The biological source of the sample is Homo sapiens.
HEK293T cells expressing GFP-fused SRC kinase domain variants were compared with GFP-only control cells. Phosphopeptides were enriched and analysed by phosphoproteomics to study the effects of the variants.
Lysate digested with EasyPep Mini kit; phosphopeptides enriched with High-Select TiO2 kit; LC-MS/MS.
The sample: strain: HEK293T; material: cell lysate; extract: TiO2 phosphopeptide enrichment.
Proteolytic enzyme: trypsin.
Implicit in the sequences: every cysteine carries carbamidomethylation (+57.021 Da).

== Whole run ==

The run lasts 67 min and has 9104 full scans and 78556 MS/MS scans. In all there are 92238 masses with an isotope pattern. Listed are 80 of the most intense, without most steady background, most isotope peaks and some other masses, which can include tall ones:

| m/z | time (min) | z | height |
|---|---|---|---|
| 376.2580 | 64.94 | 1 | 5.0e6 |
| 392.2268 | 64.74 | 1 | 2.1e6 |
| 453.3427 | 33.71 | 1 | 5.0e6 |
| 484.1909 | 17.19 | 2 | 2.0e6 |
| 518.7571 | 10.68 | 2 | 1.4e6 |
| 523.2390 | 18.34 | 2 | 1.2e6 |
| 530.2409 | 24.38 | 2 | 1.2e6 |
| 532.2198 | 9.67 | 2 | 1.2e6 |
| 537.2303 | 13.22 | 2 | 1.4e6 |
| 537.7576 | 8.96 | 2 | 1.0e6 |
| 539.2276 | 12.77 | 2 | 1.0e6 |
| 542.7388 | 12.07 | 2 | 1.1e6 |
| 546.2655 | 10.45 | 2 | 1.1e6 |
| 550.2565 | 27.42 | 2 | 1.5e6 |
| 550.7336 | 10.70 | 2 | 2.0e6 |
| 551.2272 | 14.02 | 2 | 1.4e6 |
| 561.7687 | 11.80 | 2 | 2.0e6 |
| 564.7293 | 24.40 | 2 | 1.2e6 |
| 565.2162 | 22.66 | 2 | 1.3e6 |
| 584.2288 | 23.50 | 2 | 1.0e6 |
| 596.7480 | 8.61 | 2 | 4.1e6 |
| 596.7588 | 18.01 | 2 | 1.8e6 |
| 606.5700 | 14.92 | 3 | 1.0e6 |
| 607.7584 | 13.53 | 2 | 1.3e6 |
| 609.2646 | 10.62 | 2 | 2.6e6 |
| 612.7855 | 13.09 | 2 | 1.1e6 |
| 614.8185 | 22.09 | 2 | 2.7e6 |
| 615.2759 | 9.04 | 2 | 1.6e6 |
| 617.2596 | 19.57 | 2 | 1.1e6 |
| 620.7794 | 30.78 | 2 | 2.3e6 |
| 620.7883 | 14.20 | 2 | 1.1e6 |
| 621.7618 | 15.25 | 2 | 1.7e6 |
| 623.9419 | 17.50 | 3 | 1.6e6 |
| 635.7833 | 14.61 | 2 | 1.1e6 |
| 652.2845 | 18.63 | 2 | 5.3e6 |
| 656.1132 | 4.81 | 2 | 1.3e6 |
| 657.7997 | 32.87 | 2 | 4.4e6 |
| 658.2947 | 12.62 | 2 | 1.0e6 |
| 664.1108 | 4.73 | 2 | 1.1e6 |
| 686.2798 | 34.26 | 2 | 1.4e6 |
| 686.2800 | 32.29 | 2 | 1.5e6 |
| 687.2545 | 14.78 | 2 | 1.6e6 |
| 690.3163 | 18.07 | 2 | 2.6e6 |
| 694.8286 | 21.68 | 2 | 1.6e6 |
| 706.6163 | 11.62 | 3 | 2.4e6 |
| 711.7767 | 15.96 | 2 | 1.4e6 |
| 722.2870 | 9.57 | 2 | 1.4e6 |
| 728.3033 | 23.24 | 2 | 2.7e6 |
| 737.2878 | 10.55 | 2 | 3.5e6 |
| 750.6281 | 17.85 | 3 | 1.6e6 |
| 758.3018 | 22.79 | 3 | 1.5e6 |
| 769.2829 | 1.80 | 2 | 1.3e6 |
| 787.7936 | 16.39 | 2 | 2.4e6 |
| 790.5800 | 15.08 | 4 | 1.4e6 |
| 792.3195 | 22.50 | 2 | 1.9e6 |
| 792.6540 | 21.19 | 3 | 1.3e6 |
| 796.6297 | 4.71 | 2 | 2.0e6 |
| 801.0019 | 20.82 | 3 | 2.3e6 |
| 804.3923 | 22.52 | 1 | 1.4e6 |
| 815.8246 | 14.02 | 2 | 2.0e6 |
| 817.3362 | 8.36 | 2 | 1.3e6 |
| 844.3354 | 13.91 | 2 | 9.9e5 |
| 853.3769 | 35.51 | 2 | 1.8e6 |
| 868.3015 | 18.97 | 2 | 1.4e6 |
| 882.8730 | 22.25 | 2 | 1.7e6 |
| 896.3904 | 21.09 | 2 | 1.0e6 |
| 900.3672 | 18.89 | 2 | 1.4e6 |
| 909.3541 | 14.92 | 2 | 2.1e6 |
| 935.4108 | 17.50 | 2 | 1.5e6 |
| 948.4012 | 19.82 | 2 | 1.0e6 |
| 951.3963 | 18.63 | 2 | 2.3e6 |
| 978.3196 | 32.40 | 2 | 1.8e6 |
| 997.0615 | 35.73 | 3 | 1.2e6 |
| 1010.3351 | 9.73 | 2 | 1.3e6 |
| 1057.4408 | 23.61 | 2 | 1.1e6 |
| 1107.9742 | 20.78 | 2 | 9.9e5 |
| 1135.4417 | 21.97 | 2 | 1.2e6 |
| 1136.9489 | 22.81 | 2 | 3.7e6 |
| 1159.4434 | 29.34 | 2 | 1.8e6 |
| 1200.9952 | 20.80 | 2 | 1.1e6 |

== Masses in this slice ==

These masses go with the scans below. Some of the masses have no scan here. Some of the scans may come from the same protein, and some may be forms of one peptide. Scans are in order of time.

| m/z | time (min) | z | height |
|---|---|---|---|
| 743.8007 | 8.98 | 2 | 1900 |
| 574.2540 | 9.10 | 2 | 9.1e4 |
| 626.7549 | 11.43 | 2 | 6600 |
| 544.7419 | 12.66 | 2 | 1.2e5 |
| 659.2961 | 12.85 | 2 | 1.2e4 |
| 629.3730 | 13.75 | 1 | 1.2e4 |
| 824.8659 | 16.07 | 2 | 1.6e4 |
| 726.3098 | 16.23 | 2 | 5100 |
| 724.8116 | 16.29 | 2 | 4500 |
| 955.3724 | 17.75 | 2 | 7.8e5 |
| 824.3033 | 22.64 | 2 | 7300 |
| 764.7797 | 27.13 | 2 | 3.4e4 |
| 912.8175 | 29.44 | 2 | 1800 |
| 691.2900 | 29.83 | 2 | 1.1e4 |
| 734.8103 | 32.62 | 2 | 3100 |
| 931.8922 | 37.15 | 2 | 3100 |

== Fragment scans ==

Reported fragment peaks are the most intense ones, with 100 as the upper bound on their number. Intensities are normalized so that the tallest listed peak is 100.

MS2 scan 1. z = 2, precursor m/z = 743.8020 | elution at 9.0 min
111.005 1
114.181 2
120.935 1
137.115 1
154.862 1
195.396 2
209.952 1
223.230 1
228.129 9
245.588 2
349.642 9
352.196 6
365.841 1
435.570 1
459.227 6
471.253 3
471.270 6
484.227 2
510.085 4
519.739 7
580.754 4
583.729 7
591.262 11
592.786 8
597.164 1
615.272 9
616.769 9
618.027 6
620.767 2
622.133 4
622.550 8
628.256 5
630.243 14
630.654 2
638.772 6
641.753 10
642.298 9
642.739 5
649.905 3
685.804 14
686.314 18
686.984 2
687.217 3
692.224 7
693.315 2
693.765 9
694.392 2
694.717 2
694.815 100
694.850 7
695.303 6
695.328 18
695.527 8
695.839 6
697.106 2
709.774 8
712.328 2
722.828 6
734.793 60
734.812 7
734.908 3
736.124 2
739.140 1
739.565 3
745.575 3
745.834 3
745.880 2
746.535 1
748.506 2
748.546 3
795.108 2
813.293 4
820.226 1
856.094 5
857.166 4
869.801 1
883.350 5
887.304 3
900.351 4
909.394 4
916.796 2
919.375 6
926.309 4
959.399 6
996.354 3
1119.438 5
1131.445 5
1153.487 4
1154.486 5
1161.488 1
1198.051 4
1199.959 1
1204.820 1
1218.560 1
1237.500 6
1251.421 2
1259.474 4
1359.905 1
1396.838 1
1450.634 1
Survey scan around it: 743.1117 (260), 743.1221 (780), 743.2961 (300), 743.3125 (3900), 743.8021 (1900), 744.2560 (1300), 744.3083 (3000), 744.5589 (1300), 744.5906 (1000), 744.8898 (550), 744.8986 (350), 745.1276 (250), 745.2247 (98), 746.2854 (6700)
Ions assigned: y(5) (591.262); y(7) (887.304); b(4) (471.253); b(9) (1153.487); b(10)++ (641.753); y(10)-H3PO4++ (580.754); b(6)-NH3 (712.328); b(10)-H3PO4++ (592.786); precursor-H3PO4++ (694.815); precursor-H2O++ (734.793); b(9) isotope (1154.486)
Matches:
1. EVKNEES(+79.97)EKEDA (99%)
Protein: Large ribosomal subunit protein uL1m (MRPL1, Q9BYD6)

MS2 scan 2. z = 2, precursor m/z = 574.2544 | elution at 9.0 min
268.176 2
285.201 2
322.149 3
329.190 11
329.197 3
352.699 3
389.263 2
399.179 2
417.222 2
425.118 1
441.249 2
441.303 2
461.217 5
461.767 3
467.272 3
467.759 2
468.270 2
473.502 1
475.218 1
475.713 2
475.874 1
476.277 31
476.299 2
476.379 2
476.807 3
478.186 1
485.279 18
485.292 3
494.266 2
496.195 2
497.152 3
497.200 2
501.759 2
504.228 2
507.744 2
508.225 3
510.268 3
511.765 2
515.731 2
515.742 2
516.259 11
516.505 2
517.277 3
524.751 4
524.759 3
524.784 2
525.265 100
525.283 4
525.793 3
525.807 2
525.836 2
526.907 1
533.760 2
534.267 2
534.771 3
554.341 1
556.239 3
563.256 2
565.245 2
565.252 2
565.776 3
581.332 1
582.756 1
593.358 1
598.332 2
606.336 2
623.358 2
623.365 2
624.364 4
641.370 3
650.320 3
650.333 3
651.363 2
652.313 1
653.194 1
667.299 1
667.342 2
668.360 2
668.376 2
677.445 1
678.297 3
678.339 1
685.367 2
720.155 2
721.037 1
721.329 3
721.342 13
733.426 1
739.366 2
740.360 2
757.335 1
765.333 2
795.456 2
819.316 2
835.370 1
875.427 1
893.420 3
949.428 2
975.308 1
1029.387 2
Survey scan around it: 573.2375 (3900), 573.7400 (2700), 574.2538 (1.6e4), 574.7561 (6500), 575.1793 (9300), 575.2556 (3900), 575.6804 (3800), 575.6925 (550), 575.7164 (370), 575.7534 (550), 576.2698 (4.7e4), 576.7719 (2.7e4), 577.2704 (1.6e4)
Ions assigned: y(3) (329.190); y(4) (496.195); b(2) (285.201); b(5) (652.313); b(6) (819.316); y(6)-H3PO4 (598.332); y(6)-H2O (678.297); y(7)-H3PO4 (765.333); y(8)-H3PO4++ (461.217); b(2)-NH3 (268.176); b(4)-H3PO4 (441.249); b(5)-H3PO4 (554.341); b(6)-H3PO4 (721.342); precursor-H3PO4++ (525.265); precursor-H2O++ (565.252)
Matches:
1. KRS(+79.97)SLS(+79.97)PGR (75%)
2. KRSS(+79.97)LS(+79.97)PGR (20%)
The doubt is over which residue is modified.
Protein: Probable ATP-dependent RNA helicase DDX23 (DDX23, Q9BUQ8)

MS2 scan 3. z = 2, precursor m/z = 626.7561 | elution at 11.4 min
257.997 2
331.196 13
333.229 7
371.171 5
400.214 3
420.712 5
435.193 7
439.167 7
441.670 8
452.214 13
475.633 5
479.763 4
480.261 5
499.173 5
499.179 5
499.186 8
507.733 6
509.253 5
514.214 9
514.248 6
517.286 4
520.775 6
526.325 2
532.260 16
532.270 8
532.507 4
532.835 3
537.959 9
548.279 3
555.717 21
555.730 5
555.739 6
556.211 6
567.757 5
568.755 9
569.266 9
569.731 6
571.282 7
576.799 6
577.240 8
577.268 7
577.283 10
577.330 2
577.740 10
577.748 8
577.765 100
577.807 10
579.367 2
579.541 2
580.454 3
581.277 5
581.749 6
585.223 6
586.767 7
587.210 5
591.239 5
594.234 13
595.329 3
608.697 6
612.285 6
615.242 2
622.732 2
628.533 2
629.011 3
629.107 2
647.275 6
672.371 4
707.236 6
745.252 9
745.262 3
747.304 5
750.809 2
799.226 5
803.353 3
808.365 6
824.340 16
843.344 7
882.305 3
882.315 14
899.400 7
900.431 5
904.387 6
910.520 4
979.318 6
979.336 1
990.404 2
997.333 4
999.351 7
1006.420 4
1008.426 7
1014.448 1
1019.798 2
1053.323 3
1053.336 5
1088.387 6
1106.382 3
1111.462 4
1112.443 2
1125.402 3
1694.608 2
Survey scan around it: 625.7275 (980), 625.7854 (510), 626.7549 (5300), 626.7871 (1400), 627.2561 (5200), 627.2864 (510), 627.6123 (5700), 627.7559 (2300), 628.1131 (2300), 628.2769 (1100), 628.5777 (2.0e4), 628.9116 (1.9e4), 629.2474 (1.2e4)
Ions assigned: y(3) (331.196); y(6) (745.262); y(7) (882.315); y(7)++ (441.670); y(8) (997.333); y(8)++ (499.173); y(9)++ (555.717); y(10)++ (591.239); b(10) (1106.382); y(4)-H3PO4 (400.214); y(6)-H3PO4 (647.275); y(8)-H2O (979.336); b(6)-H2O (577.268); b(8)-H3PO4 (824.340); b(10)-H3PO4 (1008.426); b(10)-H2O (1088.387); precursor-H3PO4++ (577.765)
Matches:
1. AALDHSCS(+79.97)PSK (85%)
2. AALDHS(+79.97)CSPSK (10%)
The doubt is over which residue is modified.
Protein: Kinesin-like protein KIF24 (KIF24, Q5T7B8)

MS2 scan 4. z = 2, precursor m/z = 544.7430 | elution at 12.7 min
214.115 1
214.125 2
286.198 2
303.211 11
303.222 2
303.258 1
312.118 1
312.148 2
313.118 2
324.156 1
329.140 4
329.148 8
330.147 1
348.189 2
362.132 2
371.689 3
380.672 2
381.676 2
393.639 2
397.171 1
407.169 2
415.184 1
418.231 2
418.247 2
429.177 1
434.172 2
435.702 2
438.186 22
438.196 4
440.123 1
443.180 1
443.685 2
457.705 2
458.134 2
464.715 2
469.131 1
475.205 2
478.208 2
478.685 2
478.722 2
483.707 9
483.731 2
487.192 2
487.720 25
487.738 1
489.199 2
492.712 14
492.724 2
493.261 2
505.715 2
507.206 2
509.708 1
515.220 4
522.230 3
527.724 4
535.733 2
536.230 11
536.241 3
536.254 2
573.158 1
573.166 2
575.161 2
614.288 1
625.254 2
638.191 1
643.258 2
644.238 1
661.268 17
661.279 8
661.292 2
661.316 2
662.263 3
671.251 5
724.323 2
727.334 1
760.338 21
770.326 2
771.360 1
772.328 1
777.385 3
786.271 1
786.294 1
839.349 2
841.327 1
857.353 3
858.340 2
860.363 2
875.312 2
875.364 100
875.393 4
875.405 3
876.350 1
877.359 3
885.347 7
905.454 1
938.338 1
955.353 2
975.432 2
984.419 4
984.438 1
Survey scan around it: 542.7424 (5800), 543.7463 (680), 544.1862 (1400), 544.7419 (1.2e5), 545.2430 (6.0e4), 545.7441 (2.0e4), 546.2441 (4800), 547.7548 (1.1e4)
Ions assigned: y(2) (303.211); y(3) (418.247); y(4) (661.268); y(5) (760.338); y(5)++ (380.672); y(6) (875.364); y(6)++ (438.186); y(7)++ (487.720); b(2) (214.115); b(3) (329.148); b(5) (671.251); b(6) (786.271); y(4)-H2O (643.258); y(4)-NH3 (644.238); y(6)-H2O (857.353); y(6)-NH3 (858.340); y(6)-H2O++ (429.177); y(7)-H2O++ (478.722); b(3)-NH3 (312.118); precursor-H2O++ (535.733); precursor-NH3++ (536.230); int. DVY(+79.97) (458.134); int. DVY(+79.97)D (573.158)
Matches:
1. NVDVY(+79.97)DKR (99%)
Protein: Eukaryotic translation initiation factor 4 gamma 2 (EIF4G2, P78344)

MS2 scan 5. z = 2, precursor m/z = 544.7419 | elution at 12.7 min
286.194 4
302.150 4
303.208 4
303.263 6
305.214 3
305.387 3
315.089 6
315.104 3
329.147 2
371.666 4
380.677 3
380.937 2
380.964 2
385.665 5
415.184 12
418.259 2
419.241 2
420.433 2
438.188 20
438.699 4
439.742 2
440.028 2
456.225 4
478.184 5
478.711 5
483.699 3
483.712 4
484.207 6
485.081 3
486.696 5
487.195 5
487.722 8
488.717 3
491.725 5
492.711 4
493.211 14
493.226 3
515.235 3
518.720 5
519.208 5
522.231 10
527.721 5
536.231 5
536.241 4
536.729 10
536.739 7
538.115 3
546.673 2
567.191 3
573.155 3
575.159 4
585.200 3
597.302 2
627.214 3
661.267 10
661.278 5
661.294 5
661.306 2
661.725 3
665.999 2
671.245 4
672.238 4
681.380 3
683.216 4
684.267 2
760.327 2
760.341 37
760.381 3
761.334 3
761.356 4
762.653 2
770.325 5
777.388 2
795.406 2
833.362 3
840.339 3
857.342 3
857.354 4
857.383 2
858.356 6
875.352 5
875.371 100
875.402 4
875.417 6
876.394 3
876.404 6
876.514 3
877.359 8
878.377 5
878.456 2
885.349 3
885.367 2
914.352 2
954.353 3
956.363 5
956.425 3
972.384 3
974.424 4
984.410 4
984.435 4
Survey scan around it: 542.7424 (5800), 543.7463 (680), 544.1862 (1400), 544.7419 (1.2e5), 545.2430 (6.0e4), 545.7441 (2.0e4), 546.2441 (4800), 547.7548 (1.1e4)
Same precursor as scan 4 and at about the same time. Shared peaks include scan 4's b(5), y(2), y(4), y(5), y(5)++, y(6), y(6)++ and y(7)++.
Ions assigned: y(2) (303.208); y(4) (661.267); y(5) (760.341); y(5)++ (380.677); y(6) (875.371); y(6)++ (438.188); y(7) (974.424); y(7)++ (487.722); b(3) (329.147); b(5) (671.245); b(7) (914.352); y(5)-H2O++ (371.666); y(6)-H2O (857.354); y(6)-NH3 (858.356); y(7)-H2O (956.425); y(7)-H2O++ (478.711); precursor-NH3++ (536.231)
Matches:
1. NVDVY(+79.97)DKR (99%)
Protein: Eukaryotic translation initiation factor 4 gamma 2 (EIF4G2, P78344)

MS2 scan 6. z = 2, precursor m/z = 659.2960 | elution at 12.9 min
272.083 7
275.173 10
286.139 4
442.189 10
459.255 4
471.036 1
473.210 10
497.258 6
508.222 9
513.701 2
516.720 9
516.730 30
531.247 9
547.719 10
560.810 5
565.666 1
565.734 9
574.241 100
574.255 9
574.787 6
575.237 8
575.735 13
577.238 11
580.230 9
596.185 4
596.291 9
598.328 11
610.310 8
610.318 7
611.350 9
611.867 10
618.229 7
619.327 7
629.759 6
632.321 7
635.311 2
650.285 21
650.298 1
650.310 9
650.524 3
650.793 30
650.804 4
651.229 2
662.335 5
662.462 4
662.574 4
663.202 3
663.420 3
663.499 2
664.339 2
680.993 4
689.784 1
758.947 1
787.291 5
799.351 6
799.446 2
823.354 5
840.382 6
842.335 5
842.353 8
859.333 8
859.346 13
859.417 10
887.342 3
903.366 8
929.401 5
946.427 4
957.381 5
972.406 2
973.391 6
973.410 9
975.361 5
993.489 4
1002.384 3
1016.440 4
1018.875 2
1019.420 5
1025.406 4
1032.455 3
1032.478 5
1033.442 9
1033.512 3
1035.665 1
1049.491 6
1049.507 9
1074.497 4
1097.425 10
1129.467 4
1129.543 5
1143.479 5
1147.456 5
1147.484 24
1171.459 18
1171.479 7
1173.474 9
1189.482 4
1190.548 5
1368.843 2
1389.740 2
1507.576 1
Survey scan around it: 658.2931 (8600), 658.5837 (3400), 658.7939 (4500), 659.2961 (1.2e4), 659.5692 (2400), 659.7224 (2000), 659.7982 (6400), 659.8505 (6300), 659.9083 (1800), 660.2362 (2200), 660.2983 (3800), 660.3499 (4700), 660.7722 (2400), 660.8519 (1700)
Ions assigned: y(2) (275.173); y(4) (459.255); y(7)++ (473.210); y(8) (1032.455); y(8)++ (516.730); y(9) (1147.484); y(9)++ (574.241); b(3) (286.139); b(7) (859.333); b(10) (1171.479); y(5)-NH3 (598.328); y(6)-H2O (840.382); y(8)-NH3++ (508.222); y(9)-H2O (1129.467); y(9)-NH3++ (565.734); b(5)-H2O (442.189); b(9)-H2O (1025.406); b(9)-NH3++ (513.701); b(10)-H2O++ (577.238); a(10) (1143.479); precursor-H3PO4++ (610.310); precursor-H2O++ (650.285); precursor-NH3++ (650.793)
Matches:
1. GIDSSY(+79.97)RPSQK (95%)
Protein: Integrator complex subunit 12 (INTS12, Q96CB8)

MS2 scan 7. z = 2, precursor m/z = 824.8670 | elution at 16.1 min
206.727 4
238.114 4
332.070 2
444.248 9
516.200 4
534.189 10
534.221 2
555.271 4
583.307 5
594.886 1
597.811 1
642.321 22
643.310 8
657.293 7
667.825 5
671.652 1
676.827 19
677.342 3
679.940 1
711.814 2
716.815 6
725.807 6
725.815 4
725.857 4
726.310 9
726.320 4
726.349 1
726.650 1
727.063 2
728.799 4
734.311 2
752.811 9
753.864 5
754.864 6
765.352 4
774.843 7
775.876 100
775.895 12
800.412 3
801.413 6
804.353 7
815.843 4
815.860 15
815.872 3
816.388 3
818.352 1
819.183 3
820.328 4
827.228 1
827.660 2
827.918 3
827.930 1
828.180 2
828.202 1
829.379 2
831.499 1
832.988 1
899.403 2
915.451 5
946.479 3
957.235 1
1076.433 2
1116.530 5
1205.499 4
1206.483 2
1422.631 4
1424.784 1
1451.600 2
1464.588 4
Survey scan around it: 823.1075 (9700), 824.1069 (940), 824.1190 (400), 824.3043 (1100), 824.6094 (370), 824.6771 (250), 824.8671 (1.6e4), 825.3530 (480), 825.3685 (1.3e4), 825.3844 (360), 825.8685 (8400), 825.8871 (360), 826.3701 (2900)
Ions assigned: y(4) (444.248); y(7) (800.412); y(8) (915.451); y(12)++ (642.321); y(13)++ (725.815); b(5) (534.189); b(10) (1076.433); b(11) (1205.499); y(5)-H2O (555.271); y(13)-H3PO4++ (676.827); y(13)-H2O++ (716.815); precursor-H3PO4++ (775.876); precursor-H2O++ (815.860); y(13)++ isotope (726.320)
Matches:
1. TPS(+79.97)PAAEDAREPEAK (98%)
Protein: Symplekin (SYMPK, Q92797)

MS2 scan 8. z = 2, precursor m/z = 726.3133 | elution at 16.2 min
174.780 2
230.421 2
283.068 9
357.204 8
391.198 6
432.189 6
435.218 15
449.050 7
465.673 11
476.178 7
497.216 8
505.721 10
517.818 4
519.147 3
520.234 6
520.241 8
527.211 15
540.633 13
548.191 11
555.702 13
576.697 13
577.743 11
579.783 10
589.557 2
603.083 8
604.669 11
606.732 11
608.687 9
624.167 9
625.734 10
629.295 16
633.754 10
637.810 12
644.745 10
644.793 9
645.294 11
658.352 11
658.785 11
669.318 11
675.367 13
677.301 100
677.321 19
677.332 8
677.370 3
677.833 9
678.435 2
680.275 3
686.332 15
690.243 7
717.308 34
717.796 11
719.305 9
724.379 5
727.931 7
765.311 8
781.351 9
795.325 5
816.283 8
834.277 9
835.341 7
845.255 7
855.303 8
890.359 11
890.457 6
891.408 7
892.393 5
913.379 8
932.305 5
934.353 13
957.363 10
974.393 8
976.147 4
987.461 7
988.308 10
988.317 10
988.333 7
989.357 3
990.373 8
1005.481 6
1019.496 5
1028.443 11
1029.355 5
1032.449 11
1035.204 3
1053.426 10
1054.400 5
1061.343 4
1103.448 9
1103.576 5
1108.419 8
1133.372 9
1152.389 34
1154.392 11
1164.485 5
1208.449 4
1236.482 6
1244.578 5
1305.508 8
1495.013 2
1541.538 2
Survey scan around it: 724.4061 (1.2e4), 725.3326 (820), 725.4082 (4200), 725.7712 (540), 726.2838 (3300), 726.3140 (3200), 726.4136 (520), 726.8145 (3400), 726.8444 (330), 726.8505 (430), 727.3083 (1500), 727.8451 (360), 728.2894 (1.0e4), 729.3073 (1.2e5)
Ions assigned: y(7) (675.367); y(9) (890.457); y(10) (1019.496); b(7) (834.277); b(9) (990.373); b(10) (1103.448); b(12) (1305.508); b(9)-H3PO4 (892.393); b(10)-H3PO4 (1005.481); b(12)-NH3++ (644.745); precursor-H3PO4++ (677.321); precursor-H2O++ (717.308); precursor-NH3++ (717.796)
Matches:
1. HQS(+79.97)ESQGVGLSDK (98%)
Protein: Breast cancer type 1 susceptibility protein (BRCA1, P38398)

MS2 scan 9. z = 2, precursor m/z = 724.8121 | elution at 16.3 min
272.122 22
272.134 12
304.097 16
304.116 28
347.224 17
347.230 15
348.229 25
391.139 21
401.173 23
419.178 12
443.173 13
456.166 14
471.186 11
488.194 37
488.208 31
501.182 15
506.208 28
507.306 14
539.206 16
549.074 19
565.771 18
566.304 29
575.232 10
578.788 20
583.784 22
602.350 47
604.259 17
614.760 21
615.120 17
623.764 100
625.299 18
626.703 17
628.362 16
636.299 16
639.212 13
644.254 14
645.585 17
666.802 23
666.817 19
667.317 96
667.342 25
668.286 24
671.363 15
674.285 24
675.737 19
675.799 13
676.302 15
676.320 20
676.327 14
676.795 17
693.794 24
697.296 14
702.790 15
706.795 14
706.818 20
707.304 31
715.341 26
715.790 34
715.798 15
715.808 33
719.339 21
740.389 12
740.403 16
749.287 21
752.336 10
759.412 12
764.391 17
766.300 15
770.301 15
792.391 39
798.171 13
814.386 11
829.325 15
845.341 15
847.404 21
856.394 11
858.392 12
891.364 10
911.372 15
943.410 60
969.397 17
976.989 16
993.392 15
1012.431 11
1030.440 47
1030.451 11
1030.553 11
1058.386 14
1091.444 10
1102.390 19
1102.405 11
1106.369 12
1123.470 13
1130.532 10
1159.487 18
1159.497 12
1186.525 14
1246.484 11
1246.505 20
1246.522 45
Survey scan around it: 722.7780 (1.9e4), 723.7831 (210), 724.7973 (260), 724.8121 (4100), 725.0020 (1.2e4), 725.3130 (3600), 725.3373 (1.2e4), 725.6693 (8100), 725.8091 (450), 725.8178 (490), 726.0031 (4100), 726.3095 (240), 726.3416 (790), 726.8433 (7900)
Ions assigned: y(3) (347.230); y(6) (602.350); y(9) (943.410); y(10) (1030.440); y(11) (1159.487); y(12) (1246.522); y(12)++ (623.764); y(13)++ (674.285); b(4) (419.178); b(5) (506.208); b(11) (1102.390); y(7)-H3PO4 (671.363); y(10)-H2O (1012.431); y(12)-H2O++ (614.760); y(13)-H3PO4++ (625.299); b(3)-H2O (272.122); b(5)-H2O (488.194); b(6)-H2O (575.232); b(8)-H3PO4 (749.287); b(12)-H3PO4 (1091.444); precursor-H2O++ (715.808)
Matches:
1. TTSESSSS(+79.97)PSASLK (85%)
2. TTSESSS(+79.97)SPSASLK (10%)
The doubt is over which residue is modified.
Protein: Integrator complex subunit 12 (INTS12, Q96CB8)

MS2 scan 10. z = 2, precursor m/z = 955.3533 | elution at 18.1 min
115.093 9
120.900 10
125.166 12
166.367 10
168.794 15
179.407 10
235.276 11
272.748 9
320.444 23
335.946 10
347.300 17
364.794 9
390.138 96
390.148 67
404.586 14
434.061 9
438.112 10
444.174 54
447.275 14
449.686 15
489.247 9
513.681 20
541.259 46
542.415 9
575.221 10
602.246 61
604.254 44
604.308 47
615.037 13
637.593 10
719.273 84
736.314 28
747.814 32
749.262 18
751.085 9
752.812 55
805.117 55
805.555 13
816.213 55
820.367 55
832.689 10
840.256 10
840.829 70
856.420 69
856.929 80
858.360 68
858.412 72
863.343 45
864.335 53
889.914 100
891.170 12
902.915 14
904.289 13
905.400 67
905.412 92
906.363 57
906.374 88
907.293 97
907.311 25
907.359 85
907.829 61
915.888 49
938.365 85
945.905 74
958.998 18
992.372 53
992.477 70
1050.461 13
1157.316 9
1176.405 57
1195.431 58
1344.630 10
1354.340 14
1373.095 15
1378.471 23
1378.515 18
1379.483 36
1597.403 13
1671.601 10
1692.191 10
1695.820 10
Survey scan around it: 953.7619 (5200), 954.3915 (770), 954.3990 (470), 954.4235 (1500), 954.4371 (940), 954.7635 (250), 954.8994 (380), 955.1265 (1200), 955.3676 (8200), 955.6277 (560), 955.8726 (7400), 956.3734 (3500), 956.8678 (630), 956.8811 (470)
Ions assigned: y(10) (1176.405); y(12) (1378.471); b(4) (390.148); b(9) (863.343); b(10) (992.372); y(5)-H3PO4 (489.247); precursor-H3PO4++ (906.363); y(12) isotope (1379.483)
Matches:
1. AACSAAAMEEDSEASSS(+79.97)R (30%)
2. AACSAAAMEEDSEASS(+79.97)SR (25%)
3. AACSAAAMEEDSEAS(+79.97)SSR (25%)
4. AACSAAAMEEDS(+79.97)EASSSR (5%)
The doubt is over which residue is modified.
Protein: Ubiquitin-protein ligase E3A (UBE3A, Q05086)

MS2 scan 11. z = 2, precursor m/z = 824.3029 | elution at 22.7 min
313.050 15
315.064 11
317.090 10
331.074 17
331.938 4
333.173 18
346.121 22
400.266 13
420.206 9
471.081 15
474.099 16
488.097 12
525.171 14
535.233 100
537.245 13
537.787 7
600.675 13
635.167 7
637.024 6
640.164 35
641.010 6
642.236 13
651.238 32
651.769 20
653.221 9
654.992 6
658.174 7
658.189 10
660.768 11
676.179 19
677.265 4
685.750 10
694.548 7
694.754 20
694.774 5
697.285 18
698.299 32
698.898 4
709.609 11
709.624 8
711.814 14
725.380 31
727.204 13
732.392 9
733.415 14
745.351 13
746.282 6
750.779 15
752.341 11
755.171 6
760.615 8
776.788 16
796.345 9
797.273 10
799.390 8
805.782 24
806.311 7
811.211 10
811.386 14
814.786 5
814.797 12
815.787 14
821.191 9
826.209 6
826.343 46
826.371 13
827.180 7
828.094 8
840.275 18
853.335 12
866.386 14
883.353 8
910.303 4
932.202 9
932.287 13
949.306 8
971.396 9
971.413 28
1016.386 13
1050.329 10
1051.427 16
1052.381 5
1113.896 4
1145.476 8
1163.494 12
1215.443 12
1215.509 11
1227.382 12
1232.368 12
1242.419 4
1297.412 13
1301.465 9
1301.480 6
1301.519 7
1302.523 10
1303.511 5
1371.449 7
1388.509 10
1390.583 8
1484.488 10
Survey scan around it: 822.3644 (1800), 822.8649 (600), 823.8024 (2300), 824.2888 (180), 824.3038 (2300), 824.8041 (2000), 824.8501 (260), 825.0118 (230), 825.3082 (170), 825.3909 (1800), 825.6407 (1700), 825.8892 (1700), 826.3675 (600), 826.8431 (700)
Ions assigned: y(3) (333.173); y(4) (420.206); y(5) (535.233); y(6) (698.299); y(7) (811.386); y(8) (971.413); y(10) (1301.480); y(10)++ (651.238); y(11) (1388.509); y(11)++ (694.754); b(3) (346.121); b(5) (676.179); b(7) (949.306); b(9) (1227.382); y(10)-H2O++ (642.236); y(11)-NH3 (1371.449); y(11)-H2O++ (685.750); y(12)-NH3++ (750.779); b(5)-H2O (658.174); precursor-H2O++ (814.797)
Matches:
1. EESSY(+79.97)CLYDSADK selected as M+1 (85%)
Protein: Homeobox protein Hox-A10 (HOXA10, P31260)

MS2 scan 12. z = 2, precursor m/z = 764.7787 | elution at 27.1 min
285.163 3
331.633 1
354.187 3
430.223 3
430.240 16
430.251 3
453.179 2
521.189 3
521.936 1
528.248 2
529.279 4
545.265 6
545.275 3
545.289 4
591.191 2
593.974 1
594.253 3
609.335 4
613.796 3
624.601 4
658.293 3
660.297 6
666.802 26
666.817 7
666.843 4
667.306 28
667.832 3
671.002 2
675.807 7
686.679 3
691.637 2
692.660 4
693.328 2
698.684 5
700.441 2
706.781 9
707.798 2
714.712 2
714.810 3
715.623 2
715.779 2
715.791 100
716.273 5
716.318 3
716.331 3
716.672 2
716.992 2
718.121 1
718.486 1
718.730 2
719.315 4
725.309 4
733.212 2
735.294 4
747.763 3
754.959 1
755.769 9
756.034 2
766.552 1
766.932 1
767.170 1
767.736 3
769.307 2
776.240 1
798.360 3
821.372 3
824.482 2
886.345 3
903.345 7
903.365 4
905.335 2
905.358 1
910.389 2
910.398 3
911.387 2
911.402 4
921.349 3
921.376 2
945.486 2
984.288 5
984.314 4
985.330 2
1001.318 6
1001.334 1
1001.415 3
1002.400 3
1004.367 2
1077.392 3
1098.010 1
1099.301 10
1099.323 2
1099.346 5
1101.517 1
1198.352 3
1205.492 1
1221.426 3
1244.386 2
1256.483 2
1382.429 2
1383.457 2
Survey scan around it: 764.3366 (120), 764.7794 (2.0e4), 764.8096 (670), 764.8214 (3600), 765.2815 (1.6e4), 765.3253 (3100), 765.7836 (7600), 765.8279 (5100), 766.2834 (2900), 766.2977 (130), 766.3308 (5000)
Ions assigned: y(3) (430.240); y(4) (545.275); y(5) (660.297); y(7) (910.398); y(8) (1077.392); y(9) (1244.386); b(2) (285.163); b(7) (984.288); b(8) (1099.323); b(10) (1382.429); y(4)-NH3 (528.248); b(3)-H3PO4 (354.187); b(4)-H3PO4 (521.189); b(8)-H3PO4 (1001.334); precursor-H3PO4++ (715.791); precursor-H2O++ (755.769)
Matches:
1. RQS(+79.97)S(+79.97)SYDDPWK (50%)
2. RQS(+79.97)SSY(+79.97)DDPWK (40%)
The doubt is over which residue is modified.
Protein: RalBP1-associated Eps domain-containing protein 1 (REPS1, Q96D71)

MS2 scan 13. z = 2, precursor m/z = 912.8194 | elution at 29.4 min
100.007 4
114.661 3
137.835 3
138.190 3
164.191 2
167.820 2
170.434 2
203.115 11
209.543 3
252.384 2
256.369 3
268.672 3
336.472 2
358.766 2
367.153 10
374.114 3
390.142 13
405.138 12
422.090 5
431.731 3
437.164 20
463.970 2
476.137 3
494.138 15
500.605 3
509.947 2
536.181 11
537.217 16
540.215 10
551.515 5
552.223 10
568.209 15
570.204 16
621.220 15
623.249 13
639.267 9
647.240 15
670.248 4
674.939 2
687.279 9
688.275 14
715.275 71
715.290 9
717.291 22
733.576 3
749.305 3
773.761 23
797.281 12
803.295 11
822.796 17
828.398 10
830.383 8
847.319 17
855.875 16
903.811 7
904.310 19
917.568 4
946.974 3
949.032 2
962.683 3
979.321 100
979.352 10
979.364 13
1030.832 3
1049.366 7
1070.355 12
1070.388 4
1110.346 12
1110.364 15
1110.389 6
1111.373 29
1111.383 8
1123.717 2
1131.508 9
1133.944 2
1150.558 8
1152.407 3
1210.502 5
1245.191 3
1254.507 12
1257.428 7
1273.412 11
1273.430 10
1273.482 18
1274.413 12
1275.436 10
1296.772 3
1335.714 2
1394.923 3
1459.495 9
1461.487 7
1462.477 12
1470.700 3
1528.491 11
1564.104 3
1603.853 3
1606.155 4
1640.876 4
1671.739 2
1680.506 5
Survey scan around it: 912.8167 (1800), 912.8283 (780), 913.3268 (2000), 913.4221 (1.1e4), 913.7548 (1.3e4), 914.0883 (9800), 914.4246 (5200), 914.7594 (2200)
Ions assigned: y(2) (390.142); y(4) (647.240); y(7) (979.321); y(8) (1110.364); y(9) (1273.430); y(11) (1459.495); y(12)++ (773.761); b(5) (552.223); b(6) (715.275); y(12)-H2O (1528.491); a(6) (687.279); precursor-H2O++ (903.811); precursor-NH3++ (904.310); int. SDAY (437.164)
Matches:
1. FMSDAYMGCDQEY(+79.97)K (99%)
Protein: U5 small nuclear ribonucleoprotein 200 kDa helicase (SNRNP200, O75643)

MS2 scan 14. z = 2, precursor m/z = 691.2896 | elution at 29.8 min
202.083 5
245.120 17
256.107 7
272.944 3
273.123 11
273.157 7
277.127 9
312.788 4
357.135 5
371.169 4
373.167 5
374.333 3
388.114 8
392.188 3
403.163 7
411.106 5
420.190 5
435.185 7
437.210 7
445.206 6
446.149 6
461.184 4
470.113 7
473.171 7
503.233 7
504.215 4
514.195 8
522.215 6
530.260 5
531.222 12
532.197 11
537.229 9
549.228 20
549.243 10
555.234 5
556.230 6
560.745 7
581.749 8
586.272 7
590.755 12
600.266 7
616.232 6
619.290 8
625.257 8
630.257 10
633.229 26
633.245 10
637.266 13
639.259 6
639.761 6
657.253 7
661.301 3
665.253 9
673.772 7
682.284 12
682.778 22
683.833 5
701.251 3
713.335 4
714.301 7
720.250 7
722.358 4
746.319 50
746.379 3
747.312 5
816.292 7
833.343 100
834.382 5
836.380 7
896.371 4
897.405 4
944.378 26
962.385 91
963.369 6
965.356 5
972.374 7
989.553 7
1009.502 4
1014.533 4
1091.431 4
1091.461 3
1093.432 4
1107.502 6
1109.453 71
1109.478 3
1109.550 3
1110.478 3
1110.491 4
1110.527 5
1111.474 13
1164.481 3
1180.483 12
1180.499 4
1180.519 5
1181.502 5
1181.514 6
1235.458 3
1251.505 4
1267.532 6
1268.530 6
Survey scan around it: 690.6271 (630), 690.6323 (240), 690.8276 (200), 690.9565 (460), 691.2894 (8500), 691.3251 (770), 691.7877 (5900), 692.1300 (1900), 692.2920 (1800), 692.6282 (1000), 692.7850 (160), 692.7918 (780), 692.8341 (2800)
Ions assigned: y(4) (633.229); y(5) (746.319); y(6) (833.343); y(7) (962.385); y(8) (1109.453); y(8)++ (555.234); y(9) (1180.499); y(9)++ (590.755); y(10) (1267.532); b(2) (202.083); b(3) (273.123); b(4) (420.190); b(5) (549.228); b(10) (1235.458); y(3)-NH3 (373.167); y(7)-H2O (944.378); y(8)-H2O (1091.431); y(9)-H2O++ (581.749); y(10)-H2O++ (625.257); b(4)-NH3 (403.163); b(5)-H2O (531.222); b(5)-NH3 (532.197); a(3) (245.120); precursor-H2O++ (682.284); precursor-NH3++ (682.778); y(9) isotope (1181.502); y(10) isotope (1268.530)
Matches:
1. NSAFESLY(+79.97)QDK (99%)
Protein: U5 small nuclear ribonucleoprotein 200 kDa helicase (SNRNP200, O75643)

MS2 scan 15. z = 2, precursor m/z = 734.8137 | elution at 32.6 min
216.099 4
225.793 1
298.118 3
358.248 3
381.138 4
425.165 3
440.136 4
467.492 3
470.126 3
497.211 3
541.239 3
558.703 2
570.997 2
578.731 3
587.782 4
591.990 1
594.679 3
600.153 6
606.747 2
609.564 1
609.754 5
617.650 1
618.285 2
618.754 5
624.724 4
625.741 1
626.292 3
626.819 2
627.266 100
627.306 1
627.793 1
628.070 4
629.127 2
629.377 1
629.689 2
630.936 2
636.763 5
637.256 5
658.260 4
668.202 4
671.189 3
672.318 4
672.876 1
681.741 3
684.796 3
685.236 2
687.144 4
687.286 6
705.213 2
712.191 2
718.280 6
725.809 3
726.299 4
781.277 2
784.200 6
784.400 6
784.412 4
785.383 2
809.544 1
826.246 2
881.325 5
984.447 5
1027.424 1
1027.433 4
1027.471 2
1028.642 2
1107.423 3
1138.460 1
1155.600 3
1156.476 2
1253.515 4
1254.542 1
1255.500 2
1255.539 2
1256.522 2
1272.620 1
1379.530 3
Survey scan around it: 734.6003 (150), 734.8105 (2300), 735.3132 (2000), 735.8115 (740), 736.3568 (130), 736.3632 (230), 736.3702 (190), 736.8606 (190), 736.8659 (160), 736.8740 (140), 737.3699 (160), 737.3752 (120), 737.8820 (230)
Ions assigned: y(6) (784.400); y(7) (1027.433); y(8) (1156.476); y(8)++ (578.731); y(9) (1253.515); y(9)++ (627.266); b(2) (216.099); b(5) (685.236); y(8)-H2O (1138.460); y(9)-NH3++ (618.754); b(4)-NH3 (425.165); b(5)-NH3 (668.202); b(6)-NH3 (781.277); precursor-H2O++ (725.809); precursor-NH3++ (726.299); int. Y(+79.97)IY(+79.97) (600.153); int. Y(+79.97)IY(+79.97)A (671.189); int. PEY(+79.97)IY(+79.97) (826.246)
Matches:
1. TNPEY(+79.97)IY(+79.97)APLK (90%)
Protein: NF-kappa-B-repressing factor (NKRF, O15226)

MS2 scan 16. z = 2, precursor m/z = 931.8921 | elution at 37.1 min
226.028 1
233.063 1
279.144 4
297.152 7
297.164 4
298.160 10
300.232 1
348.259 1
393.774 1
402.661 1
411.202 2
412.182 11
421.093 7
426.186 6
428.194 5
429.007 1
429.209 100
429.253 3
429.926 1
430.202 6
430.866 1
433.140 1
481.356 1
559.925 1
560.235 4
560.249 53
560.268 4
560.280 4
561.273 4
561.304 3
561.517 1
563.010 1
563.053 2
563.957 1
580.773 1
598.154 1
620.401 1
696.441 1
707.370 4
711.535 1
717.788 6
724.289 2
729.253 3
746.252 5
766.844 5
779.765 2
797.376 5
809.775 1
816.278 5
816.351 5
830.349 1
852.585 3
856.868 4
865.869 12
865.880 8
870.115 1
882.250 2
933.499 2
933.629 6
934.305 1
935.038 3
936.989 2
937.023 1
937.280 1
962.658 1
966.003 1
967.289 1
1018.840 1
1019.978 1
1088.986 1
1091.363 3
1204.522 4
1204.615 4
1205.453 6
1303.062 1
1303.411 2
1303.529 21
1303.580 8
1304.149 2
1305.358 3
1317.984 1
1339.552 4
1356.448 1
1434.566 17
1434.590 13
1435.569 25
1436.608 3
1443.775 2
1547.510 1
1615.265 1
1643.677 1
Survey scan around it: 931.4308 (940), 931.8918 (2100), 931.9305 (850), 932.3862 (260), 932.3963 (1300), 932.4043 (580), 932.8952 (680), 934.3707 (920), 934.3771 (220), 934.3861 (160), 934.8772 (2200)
Ions assigned: y(4) (429.209); y(5) (560.249); b(9) (1091.363); b(11) (1303.529); b(12) (1434.566); b(12)++ (717.788); b(14)++ (830.349); b(15)++ (865.869); y(4)-NH3 (412.182); b(15)-H2O++ (856.868); int. PQA (297.152); int. MPQA (428.194); b(12) isotope (1435.569)
Matches:
1. (-17.03)-QEGQVGHY(+79.97)ELVMPQAN (90%)
Protein: NF-kappa-B-repressing factor (NKRF, O15226)

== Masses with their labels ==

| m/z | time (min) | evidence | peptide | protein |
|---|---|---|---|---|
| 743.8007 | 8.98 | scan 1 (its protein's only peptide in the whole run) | EVKNEES(+79.97)EKEDA | MRPL1 (rests on one peptide) |
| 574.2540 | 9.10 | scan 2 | KRS(+79.97)SLS(+79.97)PGR (site uncertain) | DDX23 |
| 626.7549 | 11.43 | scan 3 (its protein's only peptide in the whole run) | AALDHSCS(+79.97)PSK (site uncertain) | KIF24 (rests on one peptide) |
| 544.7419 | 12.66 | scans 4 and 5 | NVDVY(+79.97)DKR | EIF4G2 |
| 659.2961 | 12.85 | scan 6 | GIDSSY(+79.97)RPSQK | INTS12 |
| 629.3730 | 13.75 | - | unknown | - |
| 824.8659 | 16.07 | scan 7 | TPS(+79.97)PAAEDAREPEAK | SYMPK |
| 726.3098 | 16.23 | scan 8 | HQS(+79.97)ESQGVGLSDK | BRCA1 |
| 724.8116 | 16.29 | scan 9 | TTSESSSS(+79.97)PSASLK (site uncertain) | INTS12 |
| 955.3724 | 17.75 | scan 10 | AACSAAAMEEDSEASSS(+79.97)R (site uncertain) | UBE3A |
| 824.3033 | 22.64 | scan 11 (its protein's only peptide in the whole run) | EESSY(+79.97)CLYDSADK selected as M+1 | HOXA10 (rests on one peptide) |
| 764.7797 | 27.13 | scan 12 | RQS(+79.97)S(+79.97)SYDDPWK (site uncertain) | REPS1 |
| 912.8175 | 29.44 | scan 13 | FMSDAYMGCDQEY(+79.97)K | SNRNP200 |
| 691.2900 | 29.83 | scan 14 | NSAFESLY(+79.97)QDK | SNRNP200 |
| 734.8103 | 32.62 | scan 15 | TNPEY(+79.97)IY(+79.97)APLK | NKRF |
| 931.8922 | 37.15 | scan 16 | (-17.03)-QEGQVGHY(+79.97)ELVMPQAN | NKRF |

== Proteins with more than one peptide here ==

- Scans 6 and 9: 2 peptides of Integrator complex subunit 12 (INTS12, Q96CB8). These scans cover residues 42-52 and 420-433 of its 462 residues.
- Scans 13 and 14: 2 peptides of U5 small nuclear ribonucleoprotein 200 kDa helicase (SNRNP200, O75643). These scans cover residues 1314-1324 and 2108-2121 of its 2136 residues.
- Scans 15 and 16: 2 peptides of NF-kappa-B-repressing factor (NKRF, O15226). These scans cover residues 212-222 and 675-690 of its 690 residues.